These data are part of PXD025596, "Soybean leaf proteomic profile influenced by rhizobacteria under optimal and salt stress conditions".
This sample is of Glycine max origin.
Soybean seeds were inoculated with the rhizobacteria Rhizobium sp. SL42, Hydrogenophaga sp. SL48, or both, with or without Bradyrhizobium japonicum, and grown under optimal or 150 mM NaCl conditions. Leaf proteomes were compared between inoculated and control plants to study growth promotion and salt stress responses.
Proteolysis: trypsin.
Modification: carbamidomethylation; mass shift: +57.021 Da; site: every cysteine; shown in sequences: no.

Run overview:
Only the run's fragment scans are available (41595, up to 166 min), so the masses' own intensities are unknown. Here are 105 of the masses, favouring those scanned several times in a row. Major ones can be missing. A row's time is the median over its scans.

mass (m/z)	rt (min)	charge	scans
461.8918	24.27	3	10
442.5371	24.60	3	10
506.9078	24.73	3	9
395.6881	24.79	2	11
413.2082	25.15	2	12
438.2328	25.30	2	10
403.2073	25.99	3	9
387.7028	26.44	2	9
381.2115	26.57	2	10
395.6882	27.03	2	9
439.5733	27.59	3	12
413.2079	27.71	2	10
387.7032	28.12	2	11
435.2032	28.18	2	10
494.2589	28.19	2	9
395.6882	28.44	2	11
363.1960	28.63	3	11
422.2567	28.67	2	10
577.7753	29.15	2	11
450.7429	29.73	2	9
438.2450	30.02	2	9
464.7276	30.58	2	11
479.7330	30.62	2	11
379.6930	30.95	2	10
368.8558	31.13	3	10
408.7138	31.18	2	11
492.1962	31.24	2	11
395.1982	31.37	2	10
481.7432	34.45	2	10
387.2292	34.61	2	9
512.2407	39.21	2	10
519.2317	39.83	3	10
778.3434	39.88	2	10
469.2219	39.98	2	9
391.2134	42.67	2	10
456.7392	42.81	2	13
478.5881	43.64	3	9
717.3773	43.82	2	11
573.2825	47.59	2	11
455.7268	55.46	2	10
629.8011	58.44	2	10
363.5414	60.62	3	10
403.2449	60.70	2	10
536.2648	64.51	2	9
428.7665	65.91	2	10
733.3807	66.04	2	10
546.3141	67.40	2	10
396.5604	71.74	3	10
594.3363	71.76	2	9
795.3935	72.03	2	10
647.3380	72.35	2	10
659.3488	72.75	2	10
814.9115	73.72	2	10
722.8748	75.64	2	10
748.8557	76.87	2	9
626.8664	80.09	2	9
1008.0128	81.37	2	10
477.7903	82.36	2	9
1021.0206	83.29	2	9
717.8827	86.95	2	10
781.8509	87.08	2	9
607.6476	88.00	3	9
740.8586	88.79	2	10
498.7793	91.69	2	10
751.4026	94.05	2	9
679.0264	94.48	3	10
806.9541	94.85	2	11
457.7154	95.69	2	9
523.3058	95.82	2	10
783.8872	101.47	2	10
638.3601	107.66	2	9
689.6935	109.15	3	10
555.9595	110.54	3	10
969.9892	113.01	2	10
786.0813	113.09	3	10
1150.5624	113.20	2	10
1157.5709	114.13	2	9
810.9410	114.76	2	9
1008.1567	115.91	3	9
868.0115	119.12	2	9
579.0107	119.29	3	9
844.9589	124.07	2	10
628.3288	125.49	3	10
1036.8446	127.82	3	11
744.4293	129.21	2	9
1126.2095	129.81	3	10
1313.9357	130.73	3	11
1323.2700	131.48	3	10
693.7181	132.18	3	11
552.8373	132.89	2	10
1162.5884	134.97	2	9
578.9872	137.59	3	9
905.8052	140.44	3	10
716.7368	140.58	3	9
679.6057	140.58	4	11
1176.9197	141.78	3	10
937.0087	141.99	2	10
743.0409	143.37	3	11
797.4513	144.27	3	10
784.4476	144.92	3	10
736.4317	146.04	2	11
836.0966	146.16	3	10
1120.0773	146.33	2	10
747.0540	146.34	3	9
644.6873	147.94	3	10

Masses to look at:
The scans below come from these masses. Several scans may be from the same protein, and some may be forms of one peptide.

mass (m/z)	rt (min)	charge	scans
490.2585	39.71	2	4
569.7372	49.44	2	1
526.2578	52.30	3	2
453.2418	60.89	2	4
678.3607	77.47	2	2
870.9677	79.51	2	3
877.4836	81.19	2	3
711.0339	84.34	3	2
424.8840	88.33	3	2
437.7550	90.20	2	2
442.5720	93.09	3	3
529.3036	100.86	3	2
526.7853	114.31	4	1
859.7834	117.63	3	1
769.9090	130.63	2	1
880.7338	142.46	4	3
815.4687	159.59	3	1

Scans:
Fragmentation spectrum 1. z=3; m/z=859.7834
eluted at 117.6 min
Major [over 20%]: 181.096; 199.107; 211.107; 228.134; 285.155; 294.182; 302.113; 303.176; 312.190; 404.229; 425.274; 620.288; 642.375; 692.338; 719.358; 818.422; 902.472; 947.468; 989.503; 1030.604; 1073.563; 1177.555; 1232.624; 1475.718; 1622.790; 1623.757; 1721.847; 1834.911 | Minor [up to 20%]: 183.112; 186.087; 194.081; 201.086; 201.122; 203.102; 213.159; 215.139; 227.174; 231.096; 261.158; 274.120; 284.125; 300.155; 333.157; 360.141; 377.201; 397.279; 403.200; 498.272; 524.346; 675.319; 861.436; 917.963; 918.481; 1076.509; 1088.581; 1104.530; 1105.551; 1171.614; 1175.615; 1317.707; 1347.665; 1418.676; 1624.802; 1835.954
Ion assignments:
| m/z | ion |
|---|---|
| 228.134 | b2 |
| 285.155 | b3 |
| 692.338 | y6 |
| 1622.790 | y15 |
| 989.503 | y9 |
| 1073.563 | b20++ |
| 425.274 | int(PTIL) |
| 902.472 | y8 |
| 211.107 | b2-NH3 |
| 294.182 | int(PTI-H2O) |
| 1475.718 | y14 |
| 312.190 | int(PTI) |
| 1232.624 | y11 |
| 181.096 | int(PT-H2O) |
| 199.107 | int(PT) |
| 1721.847 | y16 |
| 1834.911 | y17 |
| 303.176 | y3 |
| 1175.615 | y22++ |
| 1347.665 | y12 |
| 186.087 | int(QG) |
| 333.157 | int(QGF) |
| 1104.530 | y10 |
| 861.436 | y16++ |
| 215.139 | int(TI) |
| 213.159 | int(LV) |
| 1418.676 | y13 |
| 917.963 | y17++ |
| 675.319 | y6-NH3 |
| 227.174 | int(IL) |
| 524.346 | int(PTILV) |
Suggested sequence: VQGFPTILVFGADKDSPIPYEGAR (99%)

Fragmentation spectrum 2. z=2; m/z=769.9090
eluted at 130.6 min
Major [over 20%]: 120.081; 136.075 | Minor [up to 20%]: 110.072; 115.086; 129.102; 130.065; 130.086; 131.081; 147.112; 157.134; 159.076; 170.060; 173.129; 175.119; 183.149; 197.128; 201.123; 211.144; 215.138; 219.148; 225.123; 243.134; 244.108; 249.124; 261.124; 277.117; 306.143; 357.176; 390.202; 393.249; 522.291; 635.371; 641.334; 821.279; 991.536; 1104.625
Ion assignments:
| m/z | ion |
|---|---|
| 120.081 | immonium F |
| 129.102 | y1-H2O |
| 147.112 | y1 |
| 277.117 | int(FE) |
| 215.138 | int(EL-CO) |
| 159.076 | b2 |
| 130.086 | y1-NH3 |
| 249.124 | int(FE-CO) |
| 393.249 | y3 |
| 357.176 | int(LDQ) |
| 243.134 | int(EL) |
| 522.291 | y4 |
| 991.536 | y8 |
| 635.371 | y5 |
| 1104.625 | y9 |
| 390.202 | int(FEL) |
| 306.143 | b3 |
| 131.081 | a2 |
| 225.123 | int(EL-H2O) |
Suggested sequence: SAFELDQIIEFVK (99%)

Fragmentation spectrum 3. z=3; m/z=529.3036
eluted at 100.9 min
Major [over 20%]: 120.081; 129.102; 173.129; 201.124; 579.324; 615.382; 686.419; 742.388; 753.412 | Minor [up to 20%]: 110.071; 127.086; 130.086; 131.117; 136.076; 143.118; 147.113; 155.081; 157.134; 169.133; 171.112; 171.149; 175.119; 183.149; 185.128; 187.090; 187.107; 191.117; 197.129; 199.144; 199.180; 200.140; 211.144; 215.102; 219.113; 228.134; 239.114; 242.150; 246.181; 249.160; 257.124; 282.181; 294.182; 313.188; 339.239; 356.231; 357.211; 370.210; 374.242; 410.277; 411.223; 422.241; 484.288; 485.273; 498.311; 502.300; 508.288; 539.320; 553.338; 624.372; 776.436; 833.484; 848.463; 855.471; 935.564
Ion assignments:
| m/z | ion |
|---|---|
| 120.081 | immonium F |
| 129.102 | y1-H2O |
| 615.382 | y5 |
| 686.419 | y6 |
| 753.412 | b7 |
| 485.273 | y4-NH3 |
| 147.113 | y1 |
| 187.107 | a2 |
| 502.300 | y4 |
| 411.223 | int(PIAE) |
| 282.181 | int(PIA) |
| 130.086 | y1-NH3 |
| 484.288 | y4-H2O |
| 370.210 | int(LQQ) |
| 624.372 | b6 |
| 833.484 | y7 |
| 357.211 | y3-NH3 |
| 553.338 | b5 |
| 356.231 | y3-H2O |
| 374.242 | y3 |
| 246.181 | y2 |
| 215.102 | b2 |
| 339.239 | int(KPI) |
| 410.277 | int(KPIA) |
| 313.188 | int(ALQ) |
| 422.241 | b4-H2O |
Suggested sequence: DVKPIAEFALQQVK (99%)

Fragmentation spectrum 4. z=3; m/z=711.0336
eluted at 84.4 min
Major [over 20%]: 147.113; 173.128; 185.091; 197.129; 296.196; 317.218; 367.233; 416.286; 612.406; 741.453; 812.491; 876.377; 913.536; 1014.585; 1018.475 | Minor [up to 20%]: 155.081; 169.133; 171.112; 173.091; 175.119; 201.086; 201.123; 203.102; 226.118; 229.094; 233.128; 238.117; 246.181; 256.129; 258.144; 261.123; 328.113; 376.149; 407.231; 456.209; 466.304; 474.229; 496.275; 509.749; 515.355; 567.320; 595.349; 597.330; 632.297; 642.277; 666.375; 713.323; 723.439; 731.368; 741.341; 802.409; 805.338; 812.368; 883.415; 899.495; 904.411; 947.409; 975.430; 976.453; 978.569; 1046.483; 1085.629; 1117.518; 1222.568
Ion assignments:
| m/z | ion |
|---|---|
| 612.406 | y6 |
| 812.491 | y8 |
| 913.536 | y9 |
| 741.453 | y7 |
| 367.233 | int(PVVA) |
| 317.218 | y3 |
| 1014.585 | y10 |
| 197.129 | int(PV) |
| 416.286 | y4 |
| 296.196 | int(PVV) |
| 147.113 | y1 |
| 185.091 | int(TT-H2O) |
| 169.133 | int(PV-CO) |
| 975.430 | b9 |
| 173.091 | int(AT) |
| 233.128 | a2 |
| 456.209 | int(PDDK) |
| 466.304 | int(PVVAV) |
| 171.112 | int(AV) |
| 904.411 | b8 |
| 805.338 | b7 |
| 642.277 | int(PDDKDA) |
| 1046.483 | b10 |
| 1085.629 | y11 |
| 723.439 | y7-H2O |
| 246.181 | y2 |
| 261.123 | b2 |
| 203.102 | int(TT) |
| 328.113 | int(PDD) |
| 1117.518 | b11 |
| 515.355 | y5 |
| 201.086 | int(AE) |
| 376.149 | b3 |
| 155.081 | int(AT-H2O) |
Suggested sequence: YPDDKDAVAAATTAEPVVAVK (99%)

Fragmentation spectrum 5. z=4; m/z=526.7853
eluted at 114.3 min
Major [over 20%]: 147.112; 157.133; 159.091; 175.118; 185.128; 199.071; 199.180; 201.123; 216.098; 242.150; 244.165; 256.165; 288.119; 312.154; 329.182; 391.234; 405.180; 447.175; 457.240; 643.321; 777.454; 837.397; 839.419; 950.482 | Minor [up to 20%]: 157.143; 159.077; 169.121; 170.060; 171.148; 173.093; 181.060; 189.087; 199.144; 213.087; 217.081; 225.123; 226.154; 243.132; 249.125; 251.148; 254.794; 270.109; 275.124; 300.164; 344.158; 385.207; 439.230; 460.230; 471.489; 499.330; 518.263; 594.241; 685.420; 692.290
Ion assignments:
| m/z | ion |
|---|---|
| 837.397 | y7 |
| 244.165 | y2 |
| 242.150 | b2 |
| 147.112 | y1 |
| 839.419 | b8-H2O |
| 288.119 | int(SEA) |
| 457.240 | b4 |
| 391.234 | y3 |
| 643.321 | y5 |
| 329.182 | b3 |
| 256.165 | int(ALA) |
| 950.482 | y8 |
| 312.154 | b3-NH3 |
| 447.175 | int(GHHD) |
| 226.154 | y2-H2O |
| 344.158 | int(QSQ) |
| 225.123 | b2-NH3 |
| 439.230 | b4-H2O |
| 385.207 | int(EALA) |
| 270.109 | int(SEA-H2O) |
Suggested sequence: IQSQLSEALALIGHHDFPK (99%)

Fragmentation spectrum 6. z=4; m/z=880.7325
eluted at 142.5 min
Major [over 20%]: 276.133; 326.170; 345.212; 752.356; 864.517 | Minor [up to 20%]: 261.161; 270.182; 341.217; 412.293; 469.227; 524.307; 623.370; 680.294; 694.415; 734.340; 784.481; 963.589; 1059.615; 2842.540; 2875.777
Ion assignments:
| m/z | ion |
|---|---|
| 345.212 | y3 |
| 326.170 | int(PID) |
| 864.517 | b9 |
| 341.217 | int(QVL) |
| 524.307 | int(PIDVV) |
| 1059.615 | y9 |
| 784.481 | y7 |
| 623.370 | int(PIDVVV) |
| 963.589 | b10 |
| 270.182 | b3 |
Suggested sequence: VGLVAPIDVVVPPGNTGLDPSQTSFFQVLNIPTK (60%)

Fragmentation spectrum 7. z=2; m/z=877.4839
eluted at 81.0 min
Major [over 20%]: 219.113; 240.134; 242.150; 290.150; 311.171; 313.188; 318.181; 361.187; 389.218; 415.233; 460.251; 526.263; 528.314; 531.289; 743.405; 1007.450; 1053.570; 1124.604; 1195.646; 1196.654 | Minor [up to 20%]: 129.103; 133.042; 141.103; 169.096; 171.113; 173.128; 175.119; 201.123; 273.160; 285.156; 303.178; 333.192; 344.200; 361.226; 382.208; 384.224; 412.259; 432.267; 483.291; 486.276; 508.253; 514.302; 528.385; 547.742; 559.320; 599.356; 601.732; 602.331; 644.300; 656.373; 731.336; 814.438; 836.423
Ion assignments:
| m/z | ion |
|---|---|
| 528.314 | y6 |
| 1053.570 | y13 |
| 460.251 | b5 |
| 313.188 | int(AVAA) |
| 743.405 | y9 |
| 219.113 | b2 |
| 389.218 | b4 |
| 242.150 | int(AVA) |
| 1124.604 | y14 |
| 240.134 | int(AAP) |
| 311.171 | int(AAPA) |
| 1196.654 | y15 13C |
| 318.181 | b3 |
| 1195.646 | y15 |
| 382.208 | int(PAAAA) |
| 656.373 | y8 |
| 559.320 | b6 |
| 599.356 | y7 |
| 814.438 | y10 |
| 361.226 | a4 |
| 171.113 | int(AV) |
| 201.123 | y2-NH3 |
| 285.156 | int(AAAA) |
| 141.103 | int(AP-CO) |
| 169.096 | int(AP) |
| 129.103 | y1-H2O |
Suggested sequence: FAVAAVAAPAAASGAPAAAAK (99%)

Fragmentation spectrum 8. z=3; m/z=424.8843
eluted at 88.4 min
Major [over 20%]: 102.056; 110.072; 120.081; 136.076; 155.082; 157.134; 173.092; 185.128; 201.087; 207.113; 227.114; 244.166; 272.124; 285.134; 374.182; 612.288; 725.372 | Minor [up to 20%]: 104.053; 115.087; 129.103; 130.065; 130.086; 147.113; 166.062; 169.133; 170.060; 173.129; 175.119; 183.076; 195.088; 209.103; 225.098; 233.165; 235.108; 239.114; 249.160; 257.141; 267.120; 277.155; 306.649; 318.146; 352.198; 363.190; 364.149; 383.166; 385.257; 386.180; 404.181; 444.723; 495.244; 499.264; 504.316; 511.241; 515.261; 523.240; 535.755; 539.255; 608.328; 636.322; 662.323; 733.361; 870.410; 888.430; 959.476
Ion assignments:
| m/z | ion |
|---|---|
| 136.076 | immonium Y |
| 201.087 | int(AE) |
| 173.092 | int(AE-CO) |
| 157.134 | a2 |
| 227.114 | y2 |
| 110.072 | immonium H |
| 612.288 | y5 |
| 272.124 | int(AEA) |
| 185.128 | b2 |
| 120.081 | immonium F |
| 102.056 | immonium E |
| 374.182 | y3 |
| 207.113 | int(AY-CO) |
| 285.134 | int(HF) |
| 725.372 | y6 |
| 511.241 | y4 |
| 386.180 | int(THF) |
| 249.160 | int(YL-CO) |
| 235.108 | int(AY) |
| 959.476 | y8 |
| 257.141 | int(HF-CO) |
| 352.198 | int(LTH) |
| 888.430 | y7 |
| 183.076 | int(AE-H2O) |
| 239.114 | int(TH) |
| 444.723 | y7++ |
| 499.264 | int(LTHF) |
| 364.149 | int(EAY) |
| 277.155 | int(YL) |
| 535.755 | y9-H2O++ |
| 523.240 | int(THFH) |
| 306.649 | y5++ |
| 209.103 | y2-H2O |
| 515.261 | int(YLTH) |
| 363.190 | y6++ |
Suggested sequence: LAEAYLTHFHA (99%)

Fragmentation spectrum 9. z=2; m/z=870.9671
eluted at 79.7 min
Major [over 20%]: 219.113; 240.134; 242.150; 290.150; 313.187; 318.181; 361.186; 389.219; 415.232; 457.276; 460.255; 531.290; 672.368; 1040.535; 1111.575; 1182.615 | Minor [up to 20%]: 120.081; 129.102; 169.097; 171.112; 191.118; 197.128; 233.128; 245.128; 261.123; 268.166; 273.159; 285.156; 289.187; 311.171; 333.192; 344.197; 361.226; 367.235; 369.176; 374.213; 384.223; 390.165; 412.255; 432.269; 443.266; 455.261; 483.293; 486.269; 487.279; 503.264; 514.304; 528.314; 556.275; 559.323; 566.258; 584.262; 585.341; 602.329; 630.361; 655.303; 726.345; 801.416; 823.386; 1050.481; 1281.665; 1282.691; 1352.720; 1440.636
Ion assignments:
| m/z | ion |
|---|---|
| 457.276 | y5 |
| 1040.535 | y12 |
| 460.255 | b5 |
| 1182.615 | y14 |
| 219.113 | b2 |
| 313.187 | int(AVAA) |
| 242.150 | int(AVA) |
| 1111.575 | y13 |
| 318.181 | b3 |
| 389.219 | b4 |
| 672.368 | y8 |
| 240.134 | int(AAP) |
| 585.341 | y7 |
| 120.081 | immonium F |
| 630.361 | b7 |
| 559.323 | b6 |
| 369.176 | int(PAAE) |
| 191.118 | a2 |
| 311.171 | int(AAPA) |
| 169.097 | int(AP) |
| 528.314 | y6 |
| 171.112 | int(AV) |
| 289.187 | y3 |
| 361.226 | a4 |
| 1352.720 | y16 |
| 801.416 | y9 |
| 129.102 | y1-H2O |
Suggested sequence: FAVAAVAAPAAESGAPAAAK (99%)

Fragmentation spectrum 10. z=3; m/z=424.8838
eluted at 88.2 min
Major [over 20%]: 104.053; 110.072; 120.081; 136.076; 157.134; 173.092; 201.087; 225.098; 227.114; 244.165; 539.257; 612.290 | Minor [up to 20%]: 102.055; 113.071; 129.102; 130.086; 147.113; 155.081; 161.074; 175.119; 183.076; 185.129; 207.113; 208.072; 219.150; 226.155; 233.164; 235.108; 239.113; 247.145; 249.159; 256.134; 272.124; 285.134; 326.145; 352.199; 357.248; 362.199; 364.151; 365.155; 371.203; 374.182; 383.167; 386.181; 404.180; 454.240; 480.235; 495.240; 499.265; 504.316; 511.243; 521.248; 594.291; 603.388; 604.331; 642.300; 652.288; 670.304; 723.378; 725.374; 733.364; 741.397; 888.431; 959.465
Same precursor as scan 8 and at about the same time. Recurring here: scan 8's b2, y2, y3, y4, y5, y6, y7 and y8.
Ion assignments:
| m/z | ion |
|---|---|
| 136.076 | immonium Y |
| 110.072 | immonium H |
| 157.134 | a2 |
| 120.081 | immonium F |
| 227.114 | y2 |
| 612.290 | y5 |
| 102.055 | immonium E |
| 185.129 | b2 |
| 374.182 | y3 |
| 272.124 | int(AEA) |
| 511.243 | y4 |
| 725.374 | y6 |
| 386.181 | int(THF) |
| 352.199 | int(LTH) |
| 888.431 | y7 |
| 499.265 | int(LTHF) |
| 364.151 | int(EAY) |
| 959.465 | y8 |
| 480.235 | y8++ |
Suggested sequence: LAEAYLTHFHA (99%)

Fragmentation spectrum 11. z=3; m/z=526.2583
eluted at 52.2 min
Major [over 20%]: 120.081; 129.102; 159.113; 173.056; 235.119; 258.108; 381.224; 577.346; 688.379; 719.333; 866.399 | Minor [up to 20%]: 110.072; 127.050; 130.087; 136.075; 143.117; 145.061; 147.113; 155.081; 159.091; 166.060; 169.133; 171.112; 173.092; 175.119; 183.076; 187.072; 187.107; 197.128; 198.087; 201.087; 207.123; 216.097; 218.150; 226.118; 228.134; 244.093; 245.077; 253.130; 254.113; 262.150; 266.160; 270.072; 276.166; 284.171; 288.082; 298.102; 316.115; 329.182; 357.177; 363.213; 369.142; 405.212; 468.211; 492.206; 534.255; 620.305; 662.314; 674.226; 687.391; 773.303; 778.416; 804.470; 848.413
Ion assignments:
| m/z | ion |
|---|---|
| 381.224 | y3 |
| 577.346 | y5 |
| 173.056 | b2 |
| 129.102 | y1-H2O |
| 688.379 | y6-NH3 |
| 258.108 | int(GEA) |
| 288.082 | b3 |
| 145.061 | a2 |
| 363.213 | y3-H2O |
| 147.113 | y1 |
| 284.171 | y2 |
| 804.470 | y7 |
| 110.072 | immonium H |
| 674.226 | b7 |
| 298.102 | int(EGE-H2O) |
| 130.087 | y1-NH3 |
| 357.177 | int(GEAV) |
| 266.160 | y2-H2O |
| 270.072 | b3-H2O |
| 316.115 | int(EGE) |
Suggested sequence: DGDEGEAVVQPVPHK (99%)

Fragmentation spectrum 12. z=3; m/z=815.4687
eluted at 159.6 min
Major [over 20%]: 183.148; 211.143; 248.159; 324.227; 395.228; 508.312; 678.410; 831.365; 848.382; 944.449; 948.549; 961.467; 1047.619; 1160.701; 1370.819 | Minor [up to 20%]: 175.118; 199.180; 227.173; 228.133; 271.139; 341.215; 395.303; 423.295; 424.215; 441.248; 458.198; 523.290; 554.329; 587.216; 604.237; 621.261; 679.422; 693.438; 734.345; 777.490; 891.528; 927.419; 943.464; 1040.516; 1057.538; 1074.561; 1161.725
Ion assignments:
| m/z | ion |
|---|---|
| 211.143 | int(IP) |
| 183.148 | int(IP-CO) |
| 324.227 | int(LIP) |
| 948.549 | y9 |
| 961.467 | b9 |
| 1370.819 | y13 |
| 944.449 | b9-NH3 |
| 395.228 | y3 |
| 1047.619 | y10 |
| 831.365 | b8-NH3 |
| 678.410 | y6 |
| 1160.701 | y11 |
| 508.312 | y4 |
| 248.159 | y2 |
| 848.382 | b8 |
| 621.261 | b6 |
| 891.528 | y8 |
| 271.139 | int(VGN) |
| 423.295 | int(PLLV) |
| 604.237 | b6-NH3 |
| 228.133 | int(LN) |
| 943.464 | b9-H2O |
| 458.198 | b5 |
| 1074.561 | b10 |
| 1057.538 | b10-NH3 |
| 341.215 | int(LNL) |
| 777.490 | y7 |
| 734.345 | b7 |
| 199.180 | int(LI-CO) |
| 227.173 | int(LI) |
Suggested sequence: TGNNAYLNLIPLLVGNVGLIFTK (99%)

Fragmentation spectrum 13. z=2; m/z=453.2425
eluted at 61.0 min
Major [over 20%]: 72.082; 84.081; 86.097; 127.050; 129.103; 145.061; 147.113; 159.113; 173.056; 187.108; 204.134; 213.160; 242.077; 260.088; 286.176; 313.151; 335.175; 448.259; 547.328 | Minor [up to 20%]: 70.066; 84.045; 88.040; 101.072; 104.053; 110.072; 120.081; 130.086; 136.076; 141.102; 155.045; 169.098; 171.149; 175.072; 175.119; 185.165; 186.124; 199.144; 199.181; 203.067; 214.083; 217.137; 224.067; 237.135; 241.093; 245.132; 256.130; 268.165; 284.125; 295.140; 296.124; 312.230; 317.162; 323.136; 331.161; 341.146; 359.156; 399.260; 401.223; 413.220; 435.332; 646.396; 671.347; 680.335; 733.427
Ion assignments:
| m/z | ion |
|---|---|
| 204.134 | y2 |
| 335.175 | y3 |
| 547.328 | y5 |
| 72.082 | immonium V |
| 448.259 | y4 |
| 173.056 | b2 |
| 86.097 | immonium L/I |
| 145.061 | a2 |
| 242.077 | b3-H2O |
| 260.088 | b3 |
| 187.108 | y2-NH3 |
| 129.103 | y1-H2O |
| 147.113 | y1 |
| 213.160 | int(VL) |
| 286.176 | int(SVV) |
| 84.081 | immonium K-NH3 |
| 341.146 | b4-H2O |
| 186.124 | y2-H2O |
| 185.165 | int(VL-CO) |
| 130.086 | y1-NH3 |
| 733.427 | y7 |
| 646.396 | y6 |
| 104.053 | immonium M |
| 399.260 | int(SVVL) |
| 199.144 | int(VV) |
| 312.230 | int(VVL) |
| 217.137 | int(LM-CO) |
| 88.040 | immonium D |
| 268.165 | int(SVV-H2O) |
| 203.067 | int(DS) |
| 359.156 | b4 |
| 175.072 | int(DS-CO) |
| 245.132 | int(LM) |
| 331.161 | a4 |
| 401.223 | int(VLMG) |
| 171.149 | int(VV-CO) |
| 155.045 | b2-H2O |
| 317.162 | y3-H2O |
Suggested sequence: GDSVVLMGK (99%)

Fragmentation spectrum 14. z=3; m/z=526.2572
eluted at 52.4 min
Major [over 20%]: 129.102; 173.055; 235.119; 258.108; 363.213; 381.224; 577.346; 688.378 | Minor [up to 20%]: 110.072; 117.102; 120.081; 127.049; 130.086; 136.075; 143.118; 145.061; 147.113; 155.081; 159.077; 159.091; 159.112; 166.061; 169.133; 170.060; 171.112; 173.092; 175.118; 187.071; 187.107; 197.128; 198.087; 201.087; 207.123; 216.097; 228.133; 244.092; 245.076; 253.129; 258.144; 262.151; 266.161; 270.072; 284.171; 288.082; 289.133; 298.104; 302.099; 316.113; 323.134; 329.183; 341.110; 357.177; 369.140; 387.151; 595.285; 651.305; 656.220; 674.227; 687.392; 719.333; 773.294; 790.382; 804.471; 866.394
The same precursor as scan 11 and at about the same time. The peaks in common include scan 11's b2, b3, b7, y1, y2, y3, y5 and y7.
Ion assignments:
| m/z | ion |
|---|---|
| 381.224 | y3 |
| 577.346 | y5 |
| 235.119 | int(PH) |
| 688.378 | y6-NH3 |
| 129.102 | y1-H2O |
| 173.055 | b2 |
| 258.108 | int(GEA) |
| 363.213 | y3-H2O |
| 288.082 | b3 |
| 187.071 | int(EG) |
| 284.171 | y2 |
| 147.113 | y1 |
| 145.061 | a2 |
| 804.471 | y7 |
| 228.133 | int(VQ) |
| 110.072 | immonium H |
| 674.227 | b7 |
| 130.086 | y1-NH3 |
| 298.104 | int(EGE-H2O) |
| 201.087 | int(EA) |
| 197.128 | int(PV) |
| 245.076 | int(DE) |
| 171.112 | int(AV) |
| 169.133 | int(PV-CO) |
| 143.118 | int(AV-CO) |
| 207.123 | int(PH-CO) |
| 266.161 | y2-H2O |
| 357.177 | int(GEAV) |
| 173.092 | int(EA-CO) |
| 316.113 | int(EGE) |
| 159.077 | int(EG-CO) |
| 302.099 | int(GDE) |
| 773.294 | b8 |
| 656.220 | b7-H2O |
| 387.151 | int(EGEA) |
| 270.072 | b3-H2O |
Suggested sequence: DGDEGEAVVQPVPHK (99%)

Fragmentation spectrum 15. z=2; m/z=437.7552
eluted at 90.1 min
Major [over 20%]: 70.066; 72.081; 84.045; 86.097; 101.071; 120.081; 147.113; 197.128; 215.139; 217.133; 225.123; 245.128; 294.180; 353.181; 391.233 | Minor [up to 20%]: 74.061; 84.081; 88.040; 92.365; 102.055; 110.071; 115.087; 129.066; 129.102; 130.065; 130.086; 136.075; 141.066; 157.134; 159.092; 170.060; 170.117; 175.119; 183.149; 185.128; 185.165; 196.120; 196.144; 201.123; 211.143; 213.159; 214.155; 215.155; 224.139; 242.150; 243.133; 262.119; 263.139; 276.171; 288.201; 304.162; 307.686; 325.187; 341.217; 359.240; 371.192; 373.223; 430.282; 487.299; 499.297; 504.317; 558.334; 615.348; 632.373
Ion assignments:
| m/z | ion |
|---|---|
| 391.233 | y3 |
| 86.097 | immonium L/I |
| 101.071 | immonium Q |
| 353.181 | b3-H2O |
| 147.113 | y1 |
| 215.139 | a2 |
| 217.133 | int(PF-CO) |
| 294.180 | y2 |
| 84.045 | immonium E-H2O |
| 70.066 | immonium P |
| 225.123 | b2-H2O |
| 245.128 | int(PF) |
| 120.081 | immonium F |
| 129.102 | y1-H2O |
| 242.150 | int(LQ) |
| 130.086 | y1-NH3 |
| 102.055 | a1 |
| 84.081 | immonium K-NH3 |
| 504.317 | y4 |
| 214.155 | int(LQ-CO) |
| 615.348 | y5-NH3 |
| 276.171 | y2-H2O |
| 211.143 | int(IP) |
| 632.373 | y5 |
| 373.223 | y3-H2O |
| 243.133 | b2 |
| 183.149 | int(IP-CO) |
| 371.192 | b3 |
Suggested sequence: ELQIPFK (90%)
Probably mixed in: VLQLETAAGAAIR, charge 3, m/z 438.26; its peaks: y1 175.119, b2 213.159, y2 288.201, b3 341.217, y3 359.240, y5 487.299, y6 558.334

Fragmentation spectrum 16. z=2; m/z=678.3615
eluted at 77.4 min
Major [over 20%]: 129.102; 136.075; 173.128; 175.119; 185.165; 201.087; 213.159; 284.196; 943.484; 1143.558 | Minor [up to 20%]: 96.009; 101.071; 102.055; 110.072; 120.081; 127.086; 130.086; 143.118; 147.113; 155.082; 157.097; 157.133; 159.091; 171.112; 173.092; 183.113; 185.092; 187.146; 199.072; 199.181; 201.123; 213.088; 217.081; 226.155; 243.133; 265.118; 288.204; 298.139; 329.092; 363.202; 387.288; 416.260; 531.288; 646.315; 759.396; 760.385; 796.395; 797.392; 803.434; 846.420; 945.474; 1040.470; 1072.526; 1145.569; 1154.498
Ion assignments:
| m/z | ion |
|---|---|
| 943.484 | y8 |
| 185.165 | a2 |
| 213.159 | b2 |
| 284.196 | b3 |
| 1143.558 | y10 |
| 175.119 | y1 |
| 173.128 | int(SI-CO) |
| 201.087 | int(AE) |
| 416.260 | y3 |
| 531.288 | y4 |
| 646.315 | y5 |
| 173.092 | int(AE-CO) |
| 185.092 | int(PS) |
| 201.123 | int(SI) |
| 102.055 | immonium E |
| 171.112 | int(VA) |
| 298.139 | int(AEP) |
| 157.097 | int(PS-CO) |
| 101.071 | immonium Q |
| 288.204 | y2 |
| 759.396 | y6 |
| 1072.526 | y9 |
| 183.113 | int(SI-H2O) |
| 143.118 | int(VA-CO) |
Suggested sequence: LVAEPSIDDQIR (99%)

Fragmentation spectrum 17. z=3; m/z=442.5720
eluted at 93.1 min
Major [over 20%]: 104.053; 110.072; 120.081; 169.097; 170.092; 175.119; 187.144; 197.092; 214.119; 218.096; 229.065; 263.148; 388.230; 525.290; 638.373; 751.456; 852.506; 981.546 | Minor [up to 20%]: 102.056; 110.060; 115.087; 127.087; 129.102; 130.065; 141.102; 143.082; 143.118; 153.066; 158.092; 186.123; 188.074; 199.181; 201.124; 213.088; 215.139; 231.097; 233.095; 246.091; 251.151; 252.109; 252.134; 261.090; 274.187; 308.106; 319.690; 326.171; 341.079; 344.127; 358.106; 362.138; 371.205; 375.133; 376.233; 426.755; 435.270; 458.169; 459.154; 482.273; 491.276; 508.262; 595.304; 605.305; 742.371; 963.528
Ion assignments:
| m/z | ion |
|---|---|
| 525.290 | y4 |
| 638.373 | y5 |
| 852.506 | y7 |
| 110.072 | immonium H |
| 175.119 | y1 |
| 214.119 | b2 |
| 388.230 | y3 |
| 104.053 | immonium M |
| 751.456 | y6 |
| 981.546 | y8 |
| 263.148 | y4++ |
| 187.144 | int(TL-CO) |
| 218.096 | int(NM-CO) |
| 197.092 | b2-NH3 |
| 233.095 | int(ME-CO) |
| 246.091 | int(NM) |
| 261.090 | int(ME) |
| 362.138 | int(MET) |
| 319.690 | y5++ |
| 186.123 | a2 |
| 426.755 | y7++ |
| 215.139 | int(TL) |
| 344.127 | int(MET-H2O) |
| 375.133 | int(NME) |
| 274.187 | y2 |
| 482.273 | y8-H2O++ |
| 508.262 | y4-NH3 |
| 252.109 | int(HN) |
| 213.088 | int(ET-H2O) |
| 102.056 | immonium E |
| 371.205 | y3-NH3 |
| 376.233 | y6++ |
| 605.305 | y10-NH3++ |
| 963.528 | y8-H2O |
| 158.092 | y1-NH3 |
| 231.097 | int(ET) |
| 491.276 | y8++ |
| 251.151 | int(IH) |
Suggested sequence: VNMETLIHNVR (99%)

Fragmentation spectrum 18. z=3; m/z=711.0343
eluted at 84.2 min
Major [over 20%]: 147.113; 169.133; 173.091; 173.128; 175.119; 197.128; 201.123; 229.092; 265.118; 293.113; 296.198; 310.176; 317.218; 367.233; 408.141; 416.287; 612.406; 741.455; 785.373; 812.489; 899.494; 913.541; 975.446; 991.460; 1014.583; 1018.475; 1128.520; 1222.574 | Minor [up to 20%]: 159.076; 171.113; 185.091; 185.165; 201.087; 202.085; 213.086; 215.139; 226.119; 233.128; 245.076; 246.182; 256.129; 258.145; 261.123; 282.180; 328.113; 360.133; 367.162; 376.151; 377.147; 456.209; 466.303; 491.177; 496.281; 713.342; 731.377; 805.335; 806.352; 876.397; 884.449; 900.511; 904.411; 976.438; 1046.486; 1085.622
The same precursor as scan 4 and at about the same time. Shared peaks include that scan's y3, y4, y6, y7, y8, y9, y10 and y11.
Ion assignments:
| m/z | ion |
|---|---|
| 612.406 | y6 |
| 812.489 | y8 |
| 367.233 | int(PVVA) |
| 147.113 | y1 |
| 317.218 | y3 |
| 741.455 | y7 |
| 1014.583 | y10 |
| 296.198 | int(PVV) |
| 913.541 | y9 |
| 416.287 | y4 |
| 975.446 | b9 |
| 466.303 | int(PVVAV) |
| 456.209 | int(PDDK) |
| 805.335 | b7 |
| 233.128 | a2 |
| 904.411 | b8 |
| 1085.622 | y11 |
| 1046.486 | b10 |
| 491.177 | b4 |
| 376.151 | b3 |
| 246.182 | y2 |
| 328.113 | int(PDD) |
| 261.123 | b2 |
Suggested sequence: YPDDKDAVAAATTAEPVVAVK (99%)

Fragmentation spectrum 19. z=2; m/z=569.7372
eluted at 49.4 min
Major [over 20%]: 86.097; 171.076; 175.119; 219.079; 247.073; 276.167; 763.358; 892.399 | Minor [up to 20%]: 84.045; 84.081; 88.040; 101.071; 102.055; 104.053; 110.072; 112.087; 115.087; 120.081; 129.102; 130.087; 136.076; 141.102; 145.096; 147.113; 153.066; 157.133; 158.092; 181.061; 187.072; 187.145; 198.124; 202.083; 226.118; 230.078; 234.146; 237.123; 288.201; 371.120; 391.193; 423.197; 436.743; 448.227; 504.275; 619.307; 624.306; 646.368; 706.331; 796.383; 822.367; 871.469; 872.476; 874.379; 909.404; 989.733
Ion assignments:
| m/z | ion |
|---|---|
| 219.079 | a2 |
| 276.167 | y2 |
| 763.358 | y7 |
| 892.399 | y8 |
| 86.097 | immonium L/I |
| 175.119 | y1 |
| 247.073 | b2 |
| 88.040 | a1 |
| 504.275 | y4 |
| 102.055 | immonium E |
| 706.331 | y6 |
| 84.045 | immonium E-H2O |
| 391.193 | y3 |
| 104.053 | immonium M |
| 619.307 | y5 |
| 112.087 | immonium R-NH3 |
| 187.072 | int(EG) |
| 158.092 | y1-NH3 |
Suggested sequence: DMEGSDLDTR (99%)

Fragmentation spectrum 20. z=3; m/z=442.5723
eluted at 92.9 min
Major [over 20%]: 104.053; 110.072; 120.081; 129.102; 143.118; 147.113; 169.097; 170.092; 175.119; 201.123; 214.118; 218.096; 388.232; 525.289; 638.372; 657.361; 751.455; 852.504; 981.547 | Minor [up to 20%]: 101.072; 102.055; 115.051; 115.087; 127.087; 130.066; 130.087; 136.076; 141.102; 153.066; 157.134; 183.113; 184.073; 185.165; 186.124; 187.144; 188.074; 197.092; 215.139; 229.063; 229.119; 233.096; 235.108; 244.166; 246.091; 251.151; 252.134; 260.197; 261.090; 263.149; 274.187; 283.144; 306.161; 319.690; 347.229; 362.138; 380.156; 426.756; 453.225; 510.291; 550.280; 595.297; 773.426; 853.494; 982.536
Same precursor as scan 17 and at about the same time. Recurring here: scan 17's y4, y4++, y5, y5++, y6, y7, y7++ and y8.
Ion assignments:
| m/z | ion |
|---|---|
| 525.289 | y4 |
| 110.072 | immonium H |
| 638.372 | y5 |
| 852.504 | y7 |
| 175.119 | y1 |
| 214.118 | b2 |
| 104.053 | immonium M |
| 388.232 | y3 |
| 981.547 | y8 |
| 751.455 | y6 |
| 263.149 | y4++ |
| 102.055 | immonium E |
| 426.756 | y7++ |
| 197.092 | b2-NH3 |
| 319.690 | y5++ |
| 186.124 | a2 |
| 362.138 | int(MET) |
| 274.187 | y2 |
Suggested sequence: VNMETLIHNVR (99%)

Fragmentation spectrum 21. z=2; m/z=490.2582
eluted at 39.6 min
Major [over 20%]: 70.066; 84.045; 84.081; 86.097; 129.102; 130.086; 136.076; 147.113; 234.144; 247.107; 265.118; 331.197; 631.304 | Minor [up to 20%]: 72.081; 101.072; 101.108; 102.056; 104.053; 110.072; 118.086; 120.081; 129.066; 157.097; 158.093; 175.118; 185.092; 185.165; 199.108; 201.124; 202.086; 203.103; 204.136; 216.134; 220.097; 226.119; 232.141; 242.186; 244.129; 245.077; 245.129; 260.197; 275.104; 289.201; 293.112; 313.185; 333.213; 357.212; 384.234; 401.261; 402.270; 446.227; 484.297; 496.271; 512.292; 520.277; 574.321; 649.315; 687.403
Ion assignments:
| m/z | ion |
|---|---|
| 331.197 | y3 |
| 129.102 | y1-H2O |
| 86.097 | immonium L/I |
| 265.118 | a2 |
| 147.113 | y1 |
| 84.081 | immonium K-NH3 |
| 234.144 | y2 |
| 136.076 | immonium Y |
| 70.066 | immonium P |
| 84.045 | immonium E-H2O |
| 130.086 | y1-NH3 |
| 631.304 | b5-H2O |
| 293.112 | b2 |
| 574.321 | y5 |
| 102.056 | a1 |
| 446.227 | y4 |
| 687.403 | y6 |
| 313.185 | y3-H2O |
| 242.186 | int(LK) |
| 185.092 | int(PS) |
| 357.212 | int(LKD) |
| 216.134 | y2-H2O |
| 244.129 | int(KD) |
| 649.315 | b5 |
| 275.104 | b2-H2O |
| 520.277 | int(YLKD) |
| 157.097 | int(PS-CO) |
| 101.108 | immonium K |
Suggested sequence: EYLKDPSK (99%)

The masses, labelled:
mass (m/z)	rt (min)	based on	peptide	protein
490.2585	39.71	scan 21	EYLKDPSK	Large ribosomal subunit protein uL10 (P50346)
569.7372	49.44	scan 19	DMEGSDLDTR	Importin N-terminal domain-containing protein (K7MET7)
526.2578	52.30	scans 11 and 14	DGDEGEAVVQPVPHK	UspA domain-containing protein (A0A0R4J3L4)
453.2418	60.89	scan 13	GDSVVLMGK	Large ribosomal subunit protein uL10 (P50346)
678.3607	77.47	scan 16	LVAEPSIDDQIR	Importin N-terminal domain-containing protein (K7MET7)
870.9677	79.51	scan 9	FAVAAVAAPAAESGAPAAAK	a variant or close relative of Large ribosomal subunit protein uL10 (P50346)
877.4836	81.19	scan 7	FAVAAVAAPAAASGAPAAAAK	Large ribosomal subunit protein uL10 (P50346)
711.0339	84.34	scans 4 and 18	YPDDKDAVAAATTAEPVVAVK	UspA domain-containing protein (A0A0R4J3L4)
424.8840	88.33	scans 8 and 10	LAEAYLTHFHA	Sialate O-acetylesterase domain-containing protein (I1NFX6)
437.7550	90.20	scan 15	ELQIPFK	UspA domain-containing protein (A0A0R4J3L4)
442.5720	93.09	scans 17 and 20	VNMETLIHNVR	Sialate O-acetylesterase domain-containing protein (I1NFX6)
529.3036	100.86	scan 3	DVKPIAEFALQQVK	GmPDIM
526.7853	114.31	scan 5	IQSQLSEALALIGHHDFPK	Importin N-terminal domain-containing protein (K7MET7)
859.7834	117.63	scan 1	VQGFPTILVFGADKDSPIPYEGAR	GmPDIM
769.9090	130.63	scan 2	SAFELDQIIEFVK	GmPDIM
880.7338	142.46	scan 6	VGLVAPIDVVVPPGNTGLDPSQTSFFQVLNIPTK (uncertain)	Large ribosomal subunit protein uL10 (P50346), if the peptide is right
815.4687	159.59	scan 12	TGNNAYLNLIPLLVGNVGLIFTK	Large ribosomal subunit protein uL10 (P50346)

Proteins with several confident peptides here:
- Scans 1, 2 and 3: 3 peptides of protein disulfide-isomerase (GmPDIM, A9CPA7). These scans cover residues 127-140, 232-255 and 373-385 of its 438 residues.
- Scans 4, 11, 14, 15 and 18: 3 peptides of UspA domain-containing protein (LOC100817735, A0A0R4J3L4). These scans cover residues 148-154 and 217-252 of its 255 residues.
- Scans 5, 16 and 19: 3 peptides of Importin N-terminal domain-containing protein (GLYMA_16G023700, K7MET7). These scans cover residues 49-60, 105-123 and 371-380 of its 962 residues.
- Scans 7, 9, 12, 13 and 21: 5 peptides of Large ribosomal subunit protein uL10 (P50346) or of its close relatives. Scan 6 may belong here too.
- Scans 8, 10, 17 and 20: 2 peptides of Sialate O-acetylesterase domain-containing protein (LOC100808248, I1NFX6). These scans cover residues 170-180 and 246-256 of its 256 residues.